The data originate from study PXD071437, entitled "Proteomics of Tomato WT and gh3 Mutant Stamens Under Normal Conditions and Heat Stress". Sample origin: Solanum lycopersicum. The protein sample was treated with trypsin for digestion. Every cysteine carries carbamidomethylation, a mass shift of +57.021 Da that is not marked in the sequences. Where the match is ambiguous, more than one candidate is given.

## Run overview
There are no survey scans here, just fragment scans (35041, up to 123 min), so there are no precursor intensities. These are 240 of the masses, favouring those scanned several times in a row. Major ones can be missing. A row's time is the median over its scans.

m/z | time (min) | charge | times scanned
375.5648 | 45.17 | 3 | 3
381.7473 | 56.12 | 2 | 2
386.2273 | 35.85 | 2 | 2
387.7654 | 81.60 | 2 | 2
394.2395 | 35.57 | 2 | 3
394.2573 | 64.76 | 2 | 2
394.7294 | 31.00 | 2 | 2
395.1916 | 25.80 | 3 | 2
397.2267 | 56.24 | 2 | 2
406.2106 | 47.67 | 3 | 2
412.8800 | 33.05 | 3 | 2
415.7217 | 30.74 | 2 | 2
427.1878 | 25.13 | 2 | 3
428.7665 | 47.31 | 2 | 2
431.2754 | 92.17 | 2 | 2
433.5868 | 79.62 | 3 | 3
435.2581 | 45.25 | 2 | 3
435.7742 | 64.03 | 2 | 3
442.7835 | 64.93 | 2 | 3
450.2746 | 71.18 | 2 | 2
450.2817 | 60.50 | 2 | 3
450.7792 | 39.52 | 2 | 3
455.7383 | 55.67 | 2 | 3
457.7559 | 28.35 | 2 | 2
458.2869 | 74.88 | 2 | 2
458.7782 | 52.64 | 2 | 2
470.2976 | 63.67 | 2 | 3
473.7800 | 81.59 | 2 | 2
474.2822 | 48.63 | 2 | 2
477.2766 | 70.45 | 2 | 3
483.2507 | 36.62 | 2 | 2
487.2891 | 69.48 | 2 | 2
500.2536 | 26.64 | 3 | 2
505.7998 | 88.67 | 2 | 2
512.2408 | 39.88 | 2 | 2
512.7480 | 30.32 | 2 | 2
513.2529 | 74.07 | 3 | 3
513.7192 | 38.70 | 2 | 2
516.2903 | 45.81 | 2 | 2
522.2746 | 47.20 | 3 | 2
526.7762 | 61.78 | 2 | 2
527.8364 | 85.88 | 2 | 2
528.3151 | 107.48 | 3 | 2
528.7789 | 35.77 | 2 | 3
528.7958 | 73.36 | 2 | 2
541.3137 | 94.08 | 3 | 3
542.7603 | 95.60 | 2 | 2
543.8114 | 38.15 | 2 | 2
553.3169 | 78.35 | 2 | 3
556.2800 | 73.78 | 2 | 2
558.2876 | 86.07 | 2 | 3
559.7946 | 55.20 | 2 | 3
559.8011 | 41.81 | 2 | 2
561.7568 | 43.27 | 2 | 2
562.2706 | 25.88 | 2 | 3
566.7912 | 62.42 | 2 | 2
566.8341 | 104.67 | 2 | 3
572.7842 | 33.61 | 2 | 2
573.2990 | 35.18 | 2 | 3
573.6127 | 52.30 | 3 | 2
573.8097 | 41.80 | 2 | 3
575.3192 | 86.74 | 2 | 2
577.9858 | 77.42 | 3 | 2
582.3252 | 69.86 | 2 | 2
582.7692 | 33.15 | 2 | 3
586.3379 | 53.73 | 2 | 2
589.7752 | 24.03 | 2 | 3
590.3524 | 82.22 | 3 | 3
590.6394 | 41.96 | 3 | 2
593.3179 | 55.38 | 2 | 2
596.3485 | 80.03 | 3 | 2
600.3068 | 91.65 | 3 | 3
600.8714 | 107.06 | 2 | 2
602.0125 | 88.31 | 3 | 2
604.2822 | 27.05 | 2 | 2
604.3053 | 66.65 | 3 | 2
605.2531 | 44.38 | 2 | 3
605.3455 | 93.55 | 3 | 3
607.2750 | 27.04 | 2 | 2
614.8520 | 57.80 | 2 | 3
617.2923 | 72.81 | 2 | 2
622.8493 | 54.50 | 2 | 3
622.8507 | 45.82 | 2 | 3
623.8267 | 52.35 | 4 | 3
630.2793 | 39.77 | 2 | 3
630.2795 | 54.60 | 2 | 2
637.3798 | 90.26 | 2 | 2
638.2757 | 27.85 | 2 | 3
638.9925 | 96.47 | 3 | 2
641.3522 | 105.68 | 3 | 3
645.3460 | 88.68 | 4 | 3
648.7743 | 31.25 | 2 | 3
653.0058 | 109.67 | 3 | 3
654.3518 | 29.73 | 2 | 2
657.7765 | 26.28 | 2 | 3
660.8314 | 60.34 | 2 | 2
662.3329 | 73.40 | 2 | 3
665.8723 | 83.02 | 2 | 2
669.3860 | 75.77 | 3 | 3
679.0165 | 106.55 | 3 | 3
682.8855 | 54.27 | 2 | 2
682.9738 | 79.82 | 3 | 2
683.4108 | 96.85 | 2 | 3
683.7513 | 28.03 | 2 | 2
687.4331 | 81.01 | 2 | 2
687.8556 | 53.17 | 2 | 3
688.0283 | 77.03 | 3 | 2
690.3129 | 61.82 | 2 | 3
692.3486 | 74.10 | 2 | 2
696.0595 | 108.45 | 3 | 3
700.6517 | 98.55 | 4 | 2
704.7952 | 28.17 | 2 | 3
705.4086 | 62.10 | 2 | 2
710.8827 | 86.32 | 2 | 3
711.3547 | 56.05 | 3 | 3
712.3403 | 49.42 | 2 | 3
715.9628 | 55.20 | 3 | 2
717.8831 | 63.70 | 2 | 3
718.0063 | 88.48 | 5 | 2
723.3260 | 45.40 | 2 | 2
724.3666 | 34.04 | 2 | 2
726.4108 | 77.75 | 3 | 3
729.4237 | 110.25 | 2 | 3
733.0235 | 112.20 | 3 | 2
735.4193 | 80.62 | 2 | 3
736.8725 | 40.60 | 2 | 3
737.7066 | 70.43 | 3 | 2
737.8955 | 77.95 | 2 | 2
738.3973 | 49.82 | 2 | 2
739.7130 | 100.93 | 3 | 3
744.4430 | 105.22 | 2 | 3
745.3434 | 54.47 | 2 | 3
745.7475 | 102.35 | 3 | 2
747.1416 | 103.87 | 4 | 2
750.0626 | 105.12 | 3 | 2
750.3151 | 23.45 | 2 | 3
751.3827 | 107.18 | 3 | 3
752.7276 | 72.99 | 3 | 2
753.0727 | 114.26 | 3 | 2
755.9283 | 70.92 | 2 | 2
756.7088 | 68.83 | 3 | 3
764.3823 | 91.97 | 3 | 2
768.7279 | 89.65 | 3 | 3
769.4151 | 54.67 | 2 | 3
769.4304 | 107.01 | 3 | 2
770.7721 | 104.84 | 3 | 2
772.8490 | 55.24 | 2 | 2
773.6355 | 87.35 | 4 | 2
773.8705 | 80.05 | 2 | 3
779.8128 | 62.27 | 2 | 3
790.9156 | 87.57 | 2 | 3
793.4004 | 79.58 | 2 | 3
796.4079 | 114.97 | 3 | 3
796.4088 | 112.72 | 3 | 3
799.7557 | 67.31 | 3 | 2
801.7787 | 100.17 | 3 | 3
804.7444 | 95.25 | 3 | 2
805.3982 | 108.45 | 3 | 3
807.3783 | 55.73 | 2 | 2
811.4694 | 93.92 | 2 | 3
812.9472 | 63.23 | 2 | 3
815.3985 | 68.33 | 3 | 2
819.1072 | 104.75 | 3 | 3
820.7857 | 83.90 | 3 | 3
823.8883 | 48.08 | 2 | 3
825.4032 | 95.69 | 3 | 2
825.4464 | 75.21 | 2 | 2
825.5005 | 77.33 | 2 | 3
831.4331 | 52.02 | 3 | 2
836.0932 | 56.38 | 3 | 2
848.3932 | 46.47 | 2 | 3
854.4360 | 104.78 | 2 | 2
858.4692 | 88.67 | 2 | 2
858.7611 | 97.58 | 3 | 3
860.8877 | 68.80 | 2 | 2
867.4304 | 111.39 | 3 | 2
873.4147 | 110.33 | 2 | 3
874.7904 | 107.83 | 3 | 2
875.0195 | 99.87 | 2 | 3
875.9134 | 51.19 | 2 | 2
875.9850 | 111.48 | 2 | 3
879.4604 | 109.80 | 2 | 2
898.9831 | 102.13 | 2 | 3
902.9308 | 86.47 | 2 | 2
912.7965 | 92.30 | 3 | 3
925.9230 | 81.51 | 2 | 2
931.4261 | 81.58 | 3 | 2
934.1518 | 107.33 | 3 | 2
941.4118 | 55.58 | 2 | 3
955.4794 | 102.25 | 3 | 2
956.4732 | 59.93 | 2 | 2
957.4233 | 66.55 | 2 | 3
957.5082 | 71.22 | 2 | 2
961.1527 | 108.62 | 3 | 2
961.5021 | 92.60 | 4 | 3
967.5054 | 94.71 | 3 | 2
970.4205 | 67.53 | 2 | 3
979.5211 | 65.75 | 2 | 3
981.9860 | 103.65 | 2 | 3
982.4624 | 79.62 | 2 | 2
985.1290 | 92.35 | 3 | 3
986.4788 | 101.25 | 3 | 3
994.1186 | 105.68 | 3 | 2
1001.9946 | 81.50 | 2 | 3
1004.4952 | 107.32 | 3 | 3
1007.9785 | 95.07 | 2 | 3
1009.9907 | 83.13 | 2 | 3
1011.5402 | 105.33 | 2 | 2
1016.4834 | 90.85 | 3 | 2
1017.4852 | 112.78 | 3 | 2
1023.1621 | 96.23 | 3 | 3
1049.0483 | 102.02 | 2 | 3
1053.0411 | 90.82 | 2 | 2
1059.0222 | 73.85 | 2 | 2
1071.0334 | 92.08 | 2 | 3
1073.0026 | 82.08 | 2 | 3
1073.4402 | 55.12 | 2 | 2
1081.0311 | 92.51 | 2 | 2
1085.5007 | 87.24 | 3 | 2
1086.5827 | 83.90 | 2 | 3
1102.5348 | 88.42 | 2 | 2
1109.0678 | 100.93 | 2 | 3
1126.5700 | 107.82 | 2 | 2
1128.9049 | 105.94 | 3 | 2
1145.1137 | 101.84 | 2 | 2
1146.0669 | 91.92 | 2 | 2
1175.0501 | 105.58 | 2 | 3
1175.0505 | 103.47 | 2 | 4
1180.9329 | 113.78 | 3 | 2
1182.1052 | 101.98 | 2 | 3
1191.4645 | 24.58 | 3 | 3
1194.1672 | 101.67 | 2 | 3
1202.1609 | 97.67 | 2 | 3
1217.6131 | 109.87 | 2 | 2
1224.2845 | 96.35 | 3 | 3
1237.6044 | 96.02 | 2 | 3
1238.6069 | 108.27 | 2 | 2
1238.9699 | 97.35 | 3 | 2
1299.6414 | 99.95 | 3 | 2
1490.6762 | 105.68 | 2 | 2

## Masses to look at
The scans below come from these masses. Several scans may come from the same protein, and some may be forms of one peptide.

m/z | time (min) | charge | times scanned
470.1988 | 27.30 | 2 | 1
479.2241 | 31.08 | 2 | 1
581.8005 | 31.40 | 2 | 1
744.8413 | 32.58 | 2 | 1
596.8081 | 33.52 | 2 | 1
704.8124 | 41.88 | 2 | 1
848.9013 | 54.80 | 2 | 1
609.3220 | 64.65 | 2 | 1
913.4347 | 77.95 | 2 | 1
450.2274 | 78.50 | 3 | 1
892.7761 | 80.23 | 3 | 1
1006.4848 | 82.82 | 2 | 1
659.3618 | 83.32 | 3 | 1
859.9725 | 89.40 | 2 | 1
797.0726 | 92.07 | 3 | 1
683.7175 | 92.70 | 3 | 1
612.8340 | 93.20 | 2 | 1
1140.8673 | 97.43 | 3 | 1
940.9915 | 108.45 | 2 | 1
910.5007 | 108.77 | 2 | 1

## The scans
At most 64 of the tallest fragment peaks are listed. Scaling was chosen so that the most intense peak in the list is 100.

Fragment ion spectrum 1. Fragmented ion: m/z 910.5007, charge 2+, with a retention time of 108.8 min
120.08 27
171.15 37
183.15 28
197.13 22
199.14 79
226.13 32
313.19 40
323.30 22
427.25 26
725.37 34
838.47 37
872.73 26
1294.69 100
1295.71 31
Labelled peaks:
- 120.08: imm F
- 171.15: a2
- 199.14: b2
- 427.25: b4
- 725.37: y6
- 1294.69: y13
First choice: VVLDVGAGTGILSLFCAK, tentative
Source protein: Protein arginine N-methyltransferase domain-containing protein (A0A3Q7J3P8), if the peptide is right

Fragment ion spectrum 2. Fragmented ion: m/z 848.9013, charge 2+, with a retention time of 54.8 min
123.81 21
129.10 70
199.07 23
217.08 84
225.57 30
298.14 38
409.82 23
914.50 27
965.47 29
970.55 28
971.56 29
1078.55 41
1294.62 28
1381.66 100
Labelled peaks:
- 129.10: y1-H2O
- 199.07: b2-H2O
- 217.08: b2
- 298.14: b3-H2O
- 965.47: y8
- 1078.55: y9
- 1294.62: y11
- 1381.66: y12
First choice: DTVSSELSDEDMLKK, good
Source protein: Galactokinase (LOC101267552, A0A3Q7EEN4)

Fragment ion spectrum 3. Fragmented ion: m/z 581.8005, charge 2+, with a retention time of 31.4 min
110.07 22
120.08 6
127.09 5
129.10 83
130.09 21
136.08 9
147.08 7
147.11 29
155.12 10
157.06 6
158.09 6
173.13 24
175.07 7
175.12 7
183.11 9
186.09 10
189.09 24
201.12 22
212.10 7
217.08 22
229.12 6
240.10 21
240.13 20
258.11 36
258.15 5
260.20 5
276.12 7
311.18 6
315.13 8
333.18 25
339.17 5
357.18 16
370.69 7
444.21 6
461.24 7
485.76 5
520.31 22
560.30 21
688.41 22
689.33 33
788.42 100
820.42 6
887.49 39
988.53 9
Labelled peaks:
- 129.10: y1-H2O
- 130.09: y1-NH3
- 147.08: a2
- 147.11: y1
- 157.06: b2-H2O
- 158.09: internal-QG-CO
- 173.13: internal-TV-CO
- 175.07: b2
- 183.11: internal-TV-H2O
- 186.09: internal-QG
- 189.09: internal-ST
- 201.12: internal-TV
- 229.12: internal-VE
- 258.11: b3-H2O
- 258.15: y2-H2O
- 276.12: b3
- 315.13: internal-QGE
- 333.18: y3
- 357.18: b4-H2O
- 444.21: y4-NH3
- 461.24: y4
- 560.30: y5
- 788.42: y7
- 887.49: y8
- 988.53: y9
First choice: SSTVVEVQGEK, firm
Source protein: HTH La-type RNA-binding domain-containing protein (A0A3Q7EY87)

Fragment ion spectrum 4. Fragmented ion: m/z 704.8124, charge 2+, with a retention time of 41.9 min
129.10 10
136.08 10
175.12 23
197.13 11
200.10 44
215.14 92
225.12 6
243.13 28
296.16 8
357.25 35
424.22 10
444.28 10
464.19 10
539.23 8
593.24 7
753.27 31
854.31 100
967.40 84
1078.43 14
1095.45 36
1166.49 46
Labelled peaks:
- 175.12: y1
- 200.10: internal-AQ
- 215.14: a2
- 225.12: b2-H2O
- 243.13: b2
- 296.16: b3-H2O
- 424.22: b4-H2O
- 464.19: y3
- 539.23: y8-H2O(2+)
- 593.24: y4
- 753.27: y5
- 854.31: y6
- 967.40: y7
- 1078.43: y8-NH3
- 1095.45: y8
- 1166.49: y9
First choice: EIAQLTCECER, firm
Source protein: Galactokinase (LOC101267552, A0A3Q7EEN4)

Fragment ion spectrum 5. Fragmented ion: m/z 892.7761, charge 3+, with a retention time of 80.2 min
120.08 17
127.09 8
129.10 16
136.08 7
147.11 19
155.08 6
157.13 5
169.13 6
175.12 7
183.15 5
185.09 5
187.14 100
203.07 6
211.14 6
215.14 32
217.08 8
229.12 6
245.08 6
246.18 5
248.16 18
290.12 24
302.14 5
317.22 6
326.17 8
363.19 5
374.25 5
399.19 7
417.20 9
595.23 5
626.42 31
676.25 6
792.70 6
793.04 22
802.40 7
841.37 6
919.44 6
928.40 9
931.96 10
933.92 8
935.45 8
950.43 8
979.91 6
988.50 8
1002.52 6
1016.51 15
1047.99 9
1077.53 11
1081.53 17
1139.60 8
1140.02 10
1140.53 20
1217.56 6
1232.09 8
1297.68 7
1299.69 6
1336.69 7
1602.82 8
Labelled peaks:
- 120.08: imm F
- 129.10: y1-H2O
- 147.11: y1
- 187.14: a2
- 203.07: internal-SD
- 215.14: b2
- 229.12: internal-VE
- 246.18: y2
- 302.14: internal-SDV
- 317.22: y3
- 399.19: b4-H2O
- 417.20: b4
- 626.42: y6
- 1016.51: y20(2+)
- 1139.60: y11
- 1297.68: y13
- 1602.82: y16
First choice: TLSDVEGLCVSFAGTHSSSDPVLAVK, good
Source protein: Galactokinase (LOC101267552, A0A3Q7EEN4)

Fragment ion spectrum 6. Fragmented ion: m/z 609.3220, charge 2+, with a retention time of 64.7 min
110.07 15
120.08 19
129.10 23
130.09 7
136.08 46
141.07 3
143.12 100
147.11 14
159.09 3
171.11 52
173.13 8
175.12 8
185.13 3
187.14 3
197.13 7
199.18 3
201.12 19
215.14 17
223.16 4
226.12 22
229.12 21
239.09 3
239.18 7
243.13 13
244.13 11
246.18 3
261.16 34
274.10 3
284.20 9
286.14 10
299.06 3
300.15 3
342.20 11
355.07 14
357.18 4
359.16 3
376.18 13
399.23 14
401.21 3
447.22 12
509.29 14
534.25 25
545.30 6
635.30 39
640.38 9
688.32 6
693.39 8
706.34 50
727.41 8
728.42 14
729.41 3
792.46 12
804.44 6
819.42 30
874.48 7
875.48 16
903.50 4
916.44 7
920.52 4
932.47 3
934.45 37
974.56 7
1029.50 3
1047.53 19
Labelled peaks:
- 129.10: y1-H2O
- 130.09: y1-NH3
- 143.12: a2
- 147.11: y1
- 171.11: b2
- 185.13: internal-LA
- 201.12: internal-LD-CO
- 229.12: internal-LD
- 244.13: y2-NH3
- 261.16: y2
- 274.10: internal-SAD
- 284.20: b3
- 300.15: internal-DLA
- 342.20: internal-ILD
- 359.16: y3-NH3
- 376.18: y3
- 399.23: b4
- 401.21: y8-H2O(2+)
- 447.22: y4
- 534.25: y5
- 635.30: y6
- 688.32: y7-H2O
- 706.34: y7
- 819.42: y8
- 916.44: y9-H2O
- 934.45: y9
- 1047.53: y10
First choice: GILDLATSADNK, firm
Source protein: DOMON domain-containing protein (LOC101262042, A0A3Q7I3M8)

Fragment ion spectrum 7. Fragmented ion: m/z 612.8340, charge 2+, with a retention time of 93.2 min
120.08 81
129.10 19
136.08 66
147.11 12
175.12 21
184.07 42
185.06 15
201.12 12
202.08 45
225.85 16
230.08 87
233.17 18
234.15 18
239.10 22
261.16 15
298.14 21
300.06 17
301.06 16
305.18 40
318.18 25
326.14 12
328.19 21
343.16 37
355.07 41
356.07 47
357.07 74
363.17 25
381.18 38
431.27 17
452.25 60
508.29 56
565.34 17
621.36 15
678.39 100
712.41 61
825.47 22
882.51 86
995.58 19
Labelled peaks:
- 120.08: imm F
- 129.10: y1-H2O
- 147.11: y1
- 202.08: a2
- 230.08: b2
- 233.17: internal-LF-CO
- 234.15: y2
- 261.16: internal-LF
- 305.18: y3
- 318.18: internal-GLF
- 326.14: b3-NH3
- 343.16: b3
- 431.27: internal-LGLF
- 452.25: y4
- 565.34: y5
- 712.41: y6
- 882.51: y8
- 995.58: y9
First choice: NDLGLFIFASK, firm
Source protein: Galactokinase (LOC101267552, A0A3Q7EEN4)

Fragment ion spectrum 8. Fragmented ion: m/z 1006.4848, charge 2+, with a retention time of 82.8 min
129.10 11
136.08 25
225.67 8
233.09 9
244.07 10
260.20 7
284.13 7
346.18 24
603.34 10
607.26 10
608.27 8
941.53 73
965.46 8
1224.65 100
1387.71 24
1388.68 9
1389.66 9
Labelled peaks:
- 129.10: y1-H2O
- 136.08: imm Y
- 233.09: b2-H2O
- 260.20: y2
- 284.13: internal-PAD
- 346.18: b3-H2O
- 603.34: y5
- 607.26: b5-H2O
- 941.53: y8
- 1224.65: y11
- 1387.71: y12
First choice: YSLCTYPADPLQEVDLK, good
Source protein: Galactokinase (LOC101267552, A0A3Q7EEN4)

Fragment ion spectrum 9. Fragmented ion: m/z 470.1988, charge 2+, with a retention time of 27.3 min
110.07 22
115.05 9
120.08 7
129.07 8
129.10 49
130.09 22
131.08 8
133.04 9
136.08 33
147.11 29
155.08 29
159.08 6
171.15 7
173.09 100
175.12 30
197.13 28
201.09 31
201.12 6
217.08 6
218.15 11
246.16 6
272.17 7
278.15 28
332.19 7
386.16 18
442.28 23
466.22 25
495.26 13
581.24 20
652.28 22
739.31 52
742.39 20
Labelled peaks:
- 129.10: y1-H2O
- 130.09: y1-NH3
- 131.08: internal-SA-CO
- 147.11: y1
- 159.08: internal-SA
- 173.09: a2
- 201.09: b2
- 217.08: internal-ES
- 278.15: y2
- 466.22: y4
- 581.24: y5
- 652.28: y6
- 739.31: y7
First choice: AESADGMMK, firm
Source protein: DOMON domain-containing protein (LOC101262042, A0A3Q7I3M8)

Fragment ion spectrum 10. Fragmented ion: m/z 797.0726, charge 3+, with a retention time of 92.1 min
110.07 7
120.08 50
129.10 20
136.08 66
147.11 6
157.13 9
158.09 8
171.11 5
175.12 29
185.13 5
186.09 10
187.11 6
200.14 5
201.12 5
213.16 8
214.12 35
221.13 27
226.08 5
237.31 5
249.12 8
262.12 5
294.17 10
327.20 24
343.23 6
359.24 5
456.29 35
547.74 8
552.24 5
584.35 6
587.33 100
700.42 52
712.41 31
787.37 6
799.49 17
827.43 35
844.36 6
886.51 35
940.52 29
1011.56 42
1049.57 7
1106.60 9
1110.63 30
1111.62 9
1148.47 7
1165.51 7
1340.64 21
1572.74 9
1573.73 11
Labelled peaks:
- 110.07: imm H
- 136.08: imm Y
- 157.13: internal-AI-CO
- 158.09: y1-NH3
- 171.11: internal-IG
- 175.12: y1
- 185.13: internal-AI
- 187.11: internal-SV
- 213.16: internal-VL
- 214.12: b2
- 294.17: y5(2+)
- 327.20: b3
- 359.24: y3
- 587.33: y5
- 700.42: y6
- 787.37: b14-NH3(2+)
- 799.49: y7
- 886.51: y8
- 1049.57: y9
- 1106.60: y10
- 1340.64: b12
- 1572.74: b14-H2O
- 1573.73: b14-NH3
First choice: VNLIGEHIDYEGYSVLPMAIR, good
Source protein: Galactokinase (LOC101267552, A0A3Q7EEN4)
Probable co-eluting peptide: NATNMTDQFAALVAIDQQPAIR (3+), giving b2 186.09, y4 456.29, y5 584.35, y6 712.41, y7 827.43, y8 940.52, y9 1011.56, y10 1110.63

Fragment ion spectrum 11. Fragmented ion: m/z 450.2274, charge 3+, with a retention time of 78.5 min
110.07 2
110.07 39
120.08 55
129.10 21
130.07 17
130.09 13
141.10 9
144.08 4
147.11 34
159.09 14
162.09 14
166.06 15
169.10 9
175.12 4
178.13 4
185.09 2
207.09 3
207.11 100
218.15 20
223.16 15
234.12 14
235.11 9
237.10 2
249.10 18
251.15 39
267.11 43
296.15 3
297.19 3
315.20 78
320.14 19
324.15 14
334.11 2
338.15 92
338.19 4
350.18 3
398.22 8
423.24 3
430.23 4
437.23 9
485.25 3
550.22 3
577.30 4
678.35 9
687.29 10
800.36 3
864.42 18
Labelled peaks:
- 110.07: imm H
- 120.08: imm F
- 129.10: y1-H2O
- 130.09: y1-NH3
- 141.10: internal-PA-CO
- 147.11: y1
- 159.09: imm W
- 169.10: internal-PA
- 207.11: a2
- 218.15: y2
- 223.16: internal-LH-CO
- 234.12: b4-H2O(2+)
- 235.11: b2
- 251.15: internal-LH
- 296.15: internal-HW-CO
- 297.19: y3-H2O
- 315.20: y3
- 324.15: internal-HW
- 398.22: internal-FLH
- 430.23: y4
- 437.23: internal-LHW
- 485.25: b4
- 577.30: y5
- 678.35: y6
- 864.42: y7
First choice: SFLHWTFDPAK, firm
Source protein: DOMON domain-containing protein (LOC101262042, A0A3Q7I3M8)

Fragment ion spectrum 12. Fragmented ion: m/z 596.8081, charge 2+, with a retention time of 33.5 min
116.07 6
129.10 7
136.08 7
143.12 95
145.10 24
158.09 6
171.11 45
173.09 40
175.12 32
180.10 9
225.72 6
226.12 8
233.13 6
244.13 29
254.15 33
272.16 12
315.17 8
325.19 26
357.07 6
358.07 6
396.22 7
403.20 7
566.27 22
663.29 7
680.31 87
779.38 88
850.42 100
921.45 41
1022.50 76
Labelled peaks:
- 136.08: imm Y
- 143.12: a2
- 145.10: internal-TA-CO
- 158.09: y1-NH3
- 171.11: b2
- 173.09: internal-TA
- 175.12: y1
- 226.12: internal-TAA-H2O
- 244.13: internal-TAA
- 254.15: b3-H2O
- 272.16: b3
- 325.19: b4-H2O
- 396.22: b5-H2O
- 566.27: y4
- 663.29: y5-NH3
- 680.31: y5
- 779.38: y6
- 850.42: y7
- 921.45: y8
- 1022.50: y9
First choice: AVTAAVNYNNR, firm
Source protein: Galactokinase (LOC101267552, A0A3Q7EEN4)

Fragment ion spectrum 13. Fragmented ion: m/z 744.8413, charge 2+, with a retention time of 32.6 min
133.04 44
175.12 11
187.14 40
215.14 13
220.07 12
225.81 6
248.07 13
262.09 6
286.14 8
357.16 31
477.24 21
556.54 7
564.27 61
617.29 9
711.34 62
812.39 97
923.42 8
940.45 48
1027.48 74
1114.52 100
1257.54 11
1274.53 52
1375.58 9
Labelled peaks:
- 133.04: imm C(cam)
- 175.12: y1
- 187.14: a2
- 215.14: b2
- 220.07: internal-CS-CO
- 248.07: internal-CS
- 262.09: internal-TC
- 357.16: b3-H2O
- 477.24: y4
- 564.27: y5
- 711.34: y6
- 812.39: y7
- 923.42: y8-NH3
- 940.45: y8
- 1027.48: y9
- 1114.52: y10
- 1257.54: y11-NH3
- 1274.53: y11
- 1375.58: y12
First choice: LTCSSQTFSSNTR, firm
Source protein: DOMON domain-containing protein (LOC101262042, A0A3Q7I3M8)

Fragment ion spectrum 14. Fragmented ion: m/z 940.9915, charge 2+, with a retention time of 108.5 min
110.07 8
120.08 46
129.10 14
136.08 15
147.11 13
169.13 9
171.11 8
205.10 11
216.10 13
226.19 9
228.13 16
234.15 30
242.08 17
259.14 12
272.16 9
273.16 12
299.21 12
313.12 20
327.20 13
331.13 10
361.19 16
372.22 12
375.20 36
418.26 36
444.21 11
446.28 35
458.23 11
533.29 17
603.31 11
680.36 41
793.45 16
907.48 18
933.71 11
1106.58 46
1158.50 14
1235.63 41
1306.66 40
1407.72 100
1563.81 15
Labelled peaks:
- 120.08: imm F
- 129.10: y1-H2O
- 147.11: y1
- 171.11: internal-GI
- 205.10: b2
- 228.13: internal-NI
- 234.15: y2
- 272.16: internal-VTA
- 327.20: internal-GIGV
- 375.20: b4
- 418.26: y4
- 533.29: y5
- 680.36: y6
- 793.45: y7
- 907.48: y8
- 1106.58: y10
- 1235.63: y11
- 1306.66: y12
- 1407.72: y13
- 1563.81: y15
First choice: FGIGVTAEAQNIFDALSK, firm
Source protein: AD domain-containing protein (A0A3Q7G396)

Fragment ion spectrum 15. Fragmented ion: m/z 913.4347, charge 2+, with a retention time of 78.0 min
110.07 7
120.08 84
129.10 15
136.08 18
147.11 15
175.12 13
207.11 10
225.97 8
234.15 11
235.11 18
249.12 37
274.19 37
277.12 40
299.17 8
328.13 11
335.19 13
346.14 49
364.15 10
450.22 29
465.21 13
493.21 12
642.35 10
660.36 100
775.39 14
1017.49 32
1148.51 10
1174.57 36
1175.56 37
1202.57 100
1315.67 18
Labelled peaks:
- 120.08: imm F
- 129.10: y1-H2O
- 147.11: y1
- 207.11: internal-FS-CO
- 234.15: y2
- 235.11: internal-FS
- 249.12: a2
- 277.12: b2
- 299.17: internal-LGQ
- 335.19: y3
- 346.14: b3-H2O
- 364.15: b3
- 450.22: y4
- 493.21: b4-H2O
- 642.35: y6-H2O
- 660.36: y6
- 775.39: y7
- 1017.49: y9
- 1148.51: b10-H2O
- 1202.57: y11
- 1315.67: y12
First choice: EFSFLGQNQDPLDTSK, firm
Source protein: AD domain-containing protein (A0A3Q7G396)

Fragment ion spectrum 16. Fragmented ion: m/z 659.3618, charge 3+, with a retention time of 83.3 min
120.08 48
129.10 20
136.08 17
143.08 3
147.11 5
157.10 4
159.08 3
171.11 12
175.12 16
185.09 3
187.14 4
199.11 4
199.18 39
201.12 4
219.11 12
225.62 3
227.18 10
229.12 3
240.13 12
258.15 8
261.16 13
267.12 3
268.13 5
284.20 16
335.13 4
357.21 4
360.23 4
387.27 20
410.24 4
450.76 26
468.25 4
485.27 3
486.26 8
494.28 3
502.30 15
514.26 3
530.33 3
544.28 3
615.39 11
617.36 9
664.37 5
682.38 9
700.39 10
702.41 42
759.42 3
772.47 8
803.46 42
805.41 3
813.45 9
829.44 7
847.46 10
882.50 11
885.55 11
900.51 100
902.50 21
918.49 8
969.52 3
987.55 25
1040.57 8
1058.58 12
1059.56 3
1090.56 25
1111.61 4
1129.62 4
Labelled peaks:
- 120.08: imm F
- 143.08: internal-AA
- 157.10: internal-SP-CO
- 159.08: internal-AS
- 171.11: internal-PT-CO
- 175.12: y1
- 185.09: internal-SP
- 199.11: internal-PT
- 201.12: internal-SL
- 219.11: internal-FA
- 229.12: internal-VE
- 240.13: b2-H2O
- 258.15: b2
- 261.16: internal-IF
- 357.21: b3
- 387.27: y3
- 450.76: y8(2+)
- 468.25: b4-H2O
- 485.27: y4-NH3
- 486.26: b4
- 494.28: y9(2+)
- 502.30: y4
- 514.26: internal-PTSLD
- 615.39: y5
- 682.38: b6-H2O
- 700.39: b6
- 702.41: y6
- 803.46: y7
- 829.44: b7-H2O
- 847.46: b7
- 882.50: y8-H2O
- 900.51: y8
- 918.49: b8
- 987.55: y9
- 1040.57: y10-H2O
- 1058.58: y10
- 1111.61: y11-H2O
- 1129.62: y11
First choice: EKVETIFAASPTSLDVLR, firm
Source protein: Galactokinase (LOC101267552, A0A3Q7EEN4)

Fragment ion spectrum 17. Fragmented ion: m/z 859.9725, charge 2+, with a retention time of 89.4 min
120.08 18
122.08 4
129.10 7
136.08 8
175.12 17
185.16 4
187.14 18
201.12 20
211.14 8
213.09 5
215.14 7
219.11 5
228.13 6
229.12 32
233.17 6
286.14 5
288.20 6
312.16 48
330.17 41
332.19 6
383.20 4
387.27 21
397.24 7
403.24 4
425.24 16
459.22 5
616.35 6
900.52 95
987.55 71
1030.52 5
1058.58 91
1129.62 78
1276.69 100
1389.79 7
Compared with scan 16, this peptide measures about 257.13 Da lighter. Recurring here: scan 16's y1, y3, y8, y9, y10 and y11.
Labelled peaks:
- 120.08: imm F
- 175.12: y1
- 187.14: internal-TI-CO
- 201.12: a2
- 215.14: internal-TI
- 219.11: internal-FA
- 229.12: b2
- 286.14: internal-SPT
- 288.20: y2
- 312.16: b3-H2O
- 330.17: b3
- 332.19: internal-IFA
- 387.27: y3
- 425.24: b4-H2O
- 900.52: y8
- 987.55: y9
- 1058.58: y10
- 1129.62: y11
- 1276.69: y12
First choice: VETIFAASPTSLDVLR, firm
Source protein: Galactokinase (LOC101267552, A0A3Q7EEN4)

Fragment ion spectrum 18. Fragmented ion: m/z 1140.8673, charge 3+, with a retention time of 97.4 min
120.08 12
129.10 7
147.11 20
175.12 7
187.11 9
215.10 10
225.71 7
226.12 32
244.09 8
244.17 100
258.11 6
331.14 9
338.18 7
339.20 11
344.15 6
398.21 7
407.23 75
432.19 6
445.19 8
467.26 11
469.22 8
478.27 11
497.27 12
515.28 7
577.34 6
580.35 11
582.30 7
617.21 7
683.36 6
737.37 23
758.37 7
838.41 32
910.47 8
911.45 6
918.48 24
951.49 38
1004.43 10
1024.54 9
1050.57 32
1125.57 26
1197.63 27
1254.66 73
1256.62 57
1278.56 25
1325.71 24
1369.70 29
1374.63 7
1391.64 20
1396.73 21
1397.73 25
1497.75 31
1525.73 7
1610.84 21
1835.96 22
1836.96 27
Labelled peaks: none
First choice: unassigned
A peptide near this m/z would explain some peaks: DVETPQLQIMTNNLTLMYR (2+), giving y1 175.12, b2 215.10, y2 338.18, b3 344.15, b4 445.19, y3 469.22, y4 582.30, b8 911.45, y9 1125.57, b11 1256.62, y11 1369.70, y12 1497.75, y13 1610.84, y15 1835.96

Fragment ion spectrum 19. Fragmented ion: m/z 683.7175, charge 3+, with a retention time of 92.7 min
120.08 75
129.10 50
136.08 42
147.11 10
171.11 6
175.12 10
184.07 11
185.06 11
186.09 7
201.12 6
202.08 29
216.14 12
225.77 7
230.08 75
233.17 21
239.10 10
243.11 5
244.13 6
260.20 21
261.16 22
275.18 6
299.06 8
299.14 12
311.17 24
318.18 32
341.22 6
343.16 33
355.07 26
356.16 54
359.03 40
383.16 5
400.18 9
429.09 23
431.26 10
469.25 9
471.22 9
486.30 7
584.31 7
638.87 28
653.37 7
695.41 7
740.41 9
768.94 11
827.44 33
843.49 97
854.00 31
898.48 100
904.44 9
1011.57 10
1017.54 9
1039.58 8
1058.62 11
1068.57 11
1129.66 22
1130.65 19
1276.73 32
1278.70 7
Compared with scan 7, this peptide measures about 824.48 Da heavier. Shared peaks include that scan's b2, b3 and y1. Moved by the same mass: that scan's y2 to 1058.62 (y11 here), y3 to 1129.66 (y12 here), y4 to 1276.73 (y13 here).
Labelled peaks:
- 120.08: imm F
- 129.10: y1-H2O
- 147.11: y1
- 171.11: internal-LG
- 202.08: a2
- 216.14: internal-SK
- 230.08: b2
- 233.17: internal-LF-CO
- 260.20: y2
- 261.16: internal-LF
- 318.18: internal-GLF
- 343.16: b3
- 400.18: b4
- 431.26: internal-LGLF
- 471.22: internal-PSSGAA
- 486.30: y10(2+)
- 638.87: y13(2+)
- 695.41: y14(2+)
- 768.94: y15(2+)
- 843.49: y9
- 854.00: y17(2+)
- 1058.62: y11
- 1129.66: y12
- 1276.73: y13
First choice: NDLGLFIFASKPSSGAAILK, firm
Source protein: Galactokinase (LOC101267552, A0A3Q7EEN4)

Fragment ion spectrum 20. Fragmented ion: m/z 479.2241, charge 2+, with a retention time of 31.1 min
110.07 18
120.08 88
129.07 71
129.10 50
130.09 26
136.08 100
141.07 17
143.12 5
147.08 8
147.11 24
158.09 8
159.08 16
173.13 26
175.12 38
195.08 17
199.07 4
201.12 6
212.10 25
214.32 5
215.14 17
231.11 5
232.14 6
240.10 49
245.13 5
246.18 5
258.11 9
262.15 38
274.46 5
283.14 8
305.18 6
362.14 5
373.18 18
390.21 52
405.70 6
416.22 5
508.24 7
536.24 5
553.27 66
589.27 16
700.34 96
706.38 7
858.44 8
Labelled peaks:
- 120.08: imm F
- 136.08: imm Y
- 158.09: y1-NH3
- 175.12: y1
- 240.10: b2-H2O
- 245.13: y2-NH3
- 258.11: b2
- 262.15: y2
- 373.18: y3-NH3
- 390.21: y3
- 405.70: y6-H2O(2+)
- 536.24: y4-NH3
- 553.27: y4
- 700.34: y5
First choice: EQFYQSR, firm
Source protein: Galactokinase (LOC101267552, A0A3Q7EEN4)

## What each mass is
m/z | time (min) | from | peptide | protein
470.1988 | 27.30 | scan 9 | AESADGMMK | DOMON domain-containing protein (A0A3Q7I3M8)
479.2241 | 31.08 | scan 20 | EQFYQSR | Galactokinase (A0A3Q7EEN4)
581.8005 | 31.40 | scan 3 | SSTVVEVQGEK | HTH La-type RNA-binding domain-containing protein (A0A3Q7EY87)
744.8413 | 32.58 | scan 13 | LTCSSQTFSSNTR | DOMON domain-containing protein (A0A3Q7I3M8)
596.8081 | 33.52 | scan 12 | AVTAAVNYNNR | Galactokinase (A0A3Q7EEN4)
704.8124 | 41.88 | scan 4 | EIAQLTCECER | Galactokinase (A0A3Q7EEN4)
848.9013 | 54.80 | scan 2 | DTVSSELSDEDMLKK | Galactokinase (A0A3Q7EEN4)
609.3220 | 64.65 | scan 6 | GILDLATSADNK | DOMON domain-containing protein (A0A3Q7I3M8)
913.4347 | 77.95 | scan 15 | EFSFLGQNQDPLDTSK | AD domain-containing protein (A0A3Q7G396)
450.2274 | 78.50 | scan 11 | SFLHWTFDPAK | DOMON domain-containing protein (A0A3Q7I3M8)
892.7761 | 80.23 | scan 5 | TLSDVEGLCVSFAGTHSSSDPVLAVK | Galactokinase (A0A3Q7EEN4)
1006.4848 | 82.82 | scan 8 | YSLCTYPADPLQEVDLK | Galactokinase (A0A3Q7EEN4)
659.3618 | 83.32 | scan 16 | EKVETIFAASPTSLDVLR | Galactokinase (A0A3Q7EEN4)
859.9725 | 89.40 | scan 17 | VETIFAASPTSLDVLR | Galactokinase (A0A3Q7EEN4)
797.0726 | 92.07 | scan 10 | VNLIGEHIDYEGYSVLPMAIR | Galactokinase (A0A3Q7EEN4)
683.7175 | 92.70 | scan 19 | NDLGLFIFASKPSSGAAILK | Galactokinase (A0A3Q7EEN4)
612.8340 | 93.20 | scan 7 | NDLGLFIFASK | Galactokinase (A0A3Q7EEN4)
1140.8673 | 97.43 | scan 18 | unlabelled | -
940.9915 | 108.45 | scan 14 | FGIGVTAEAQNIFDALSK | AD domain-containing protein (A0A3Q7G396)
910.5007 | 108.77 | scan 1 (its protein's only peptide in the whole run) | VVLDVGAGTGILSLFCAK (uncertain) | Protein arginine N-methyltransferase domain-containing protein (A0A3Q7J3P8), if the peptide is right (rests on one peptide)

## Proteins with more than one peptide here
- Scans 2, 4, 5, 7, 8, 10, 12, 16, 17, 19 and 20: 11 peptides of Galactokinase (LOC101267552, A0A3Q7EEN4). These scans cover residues 57-77, 106-122, 194-204, 259-269, 297-322, 341-358, 384-398, 465-471 and 480-499 of its 500 residues.
- Scans 6, 9, 11 and 13: 4 peptides of DOMON domain-containing protein (LOC101262042, A0A3Q7I3M8). These scans cover residues 26-38, 50-60, 132-140 and 183-194 of its 238 residues.
- Scans 14 and 15: 2 peptides of AD domain-containing protein (A0A3Q7G396). These scans cover residues 91-106 and 132-149 of its 157 residues.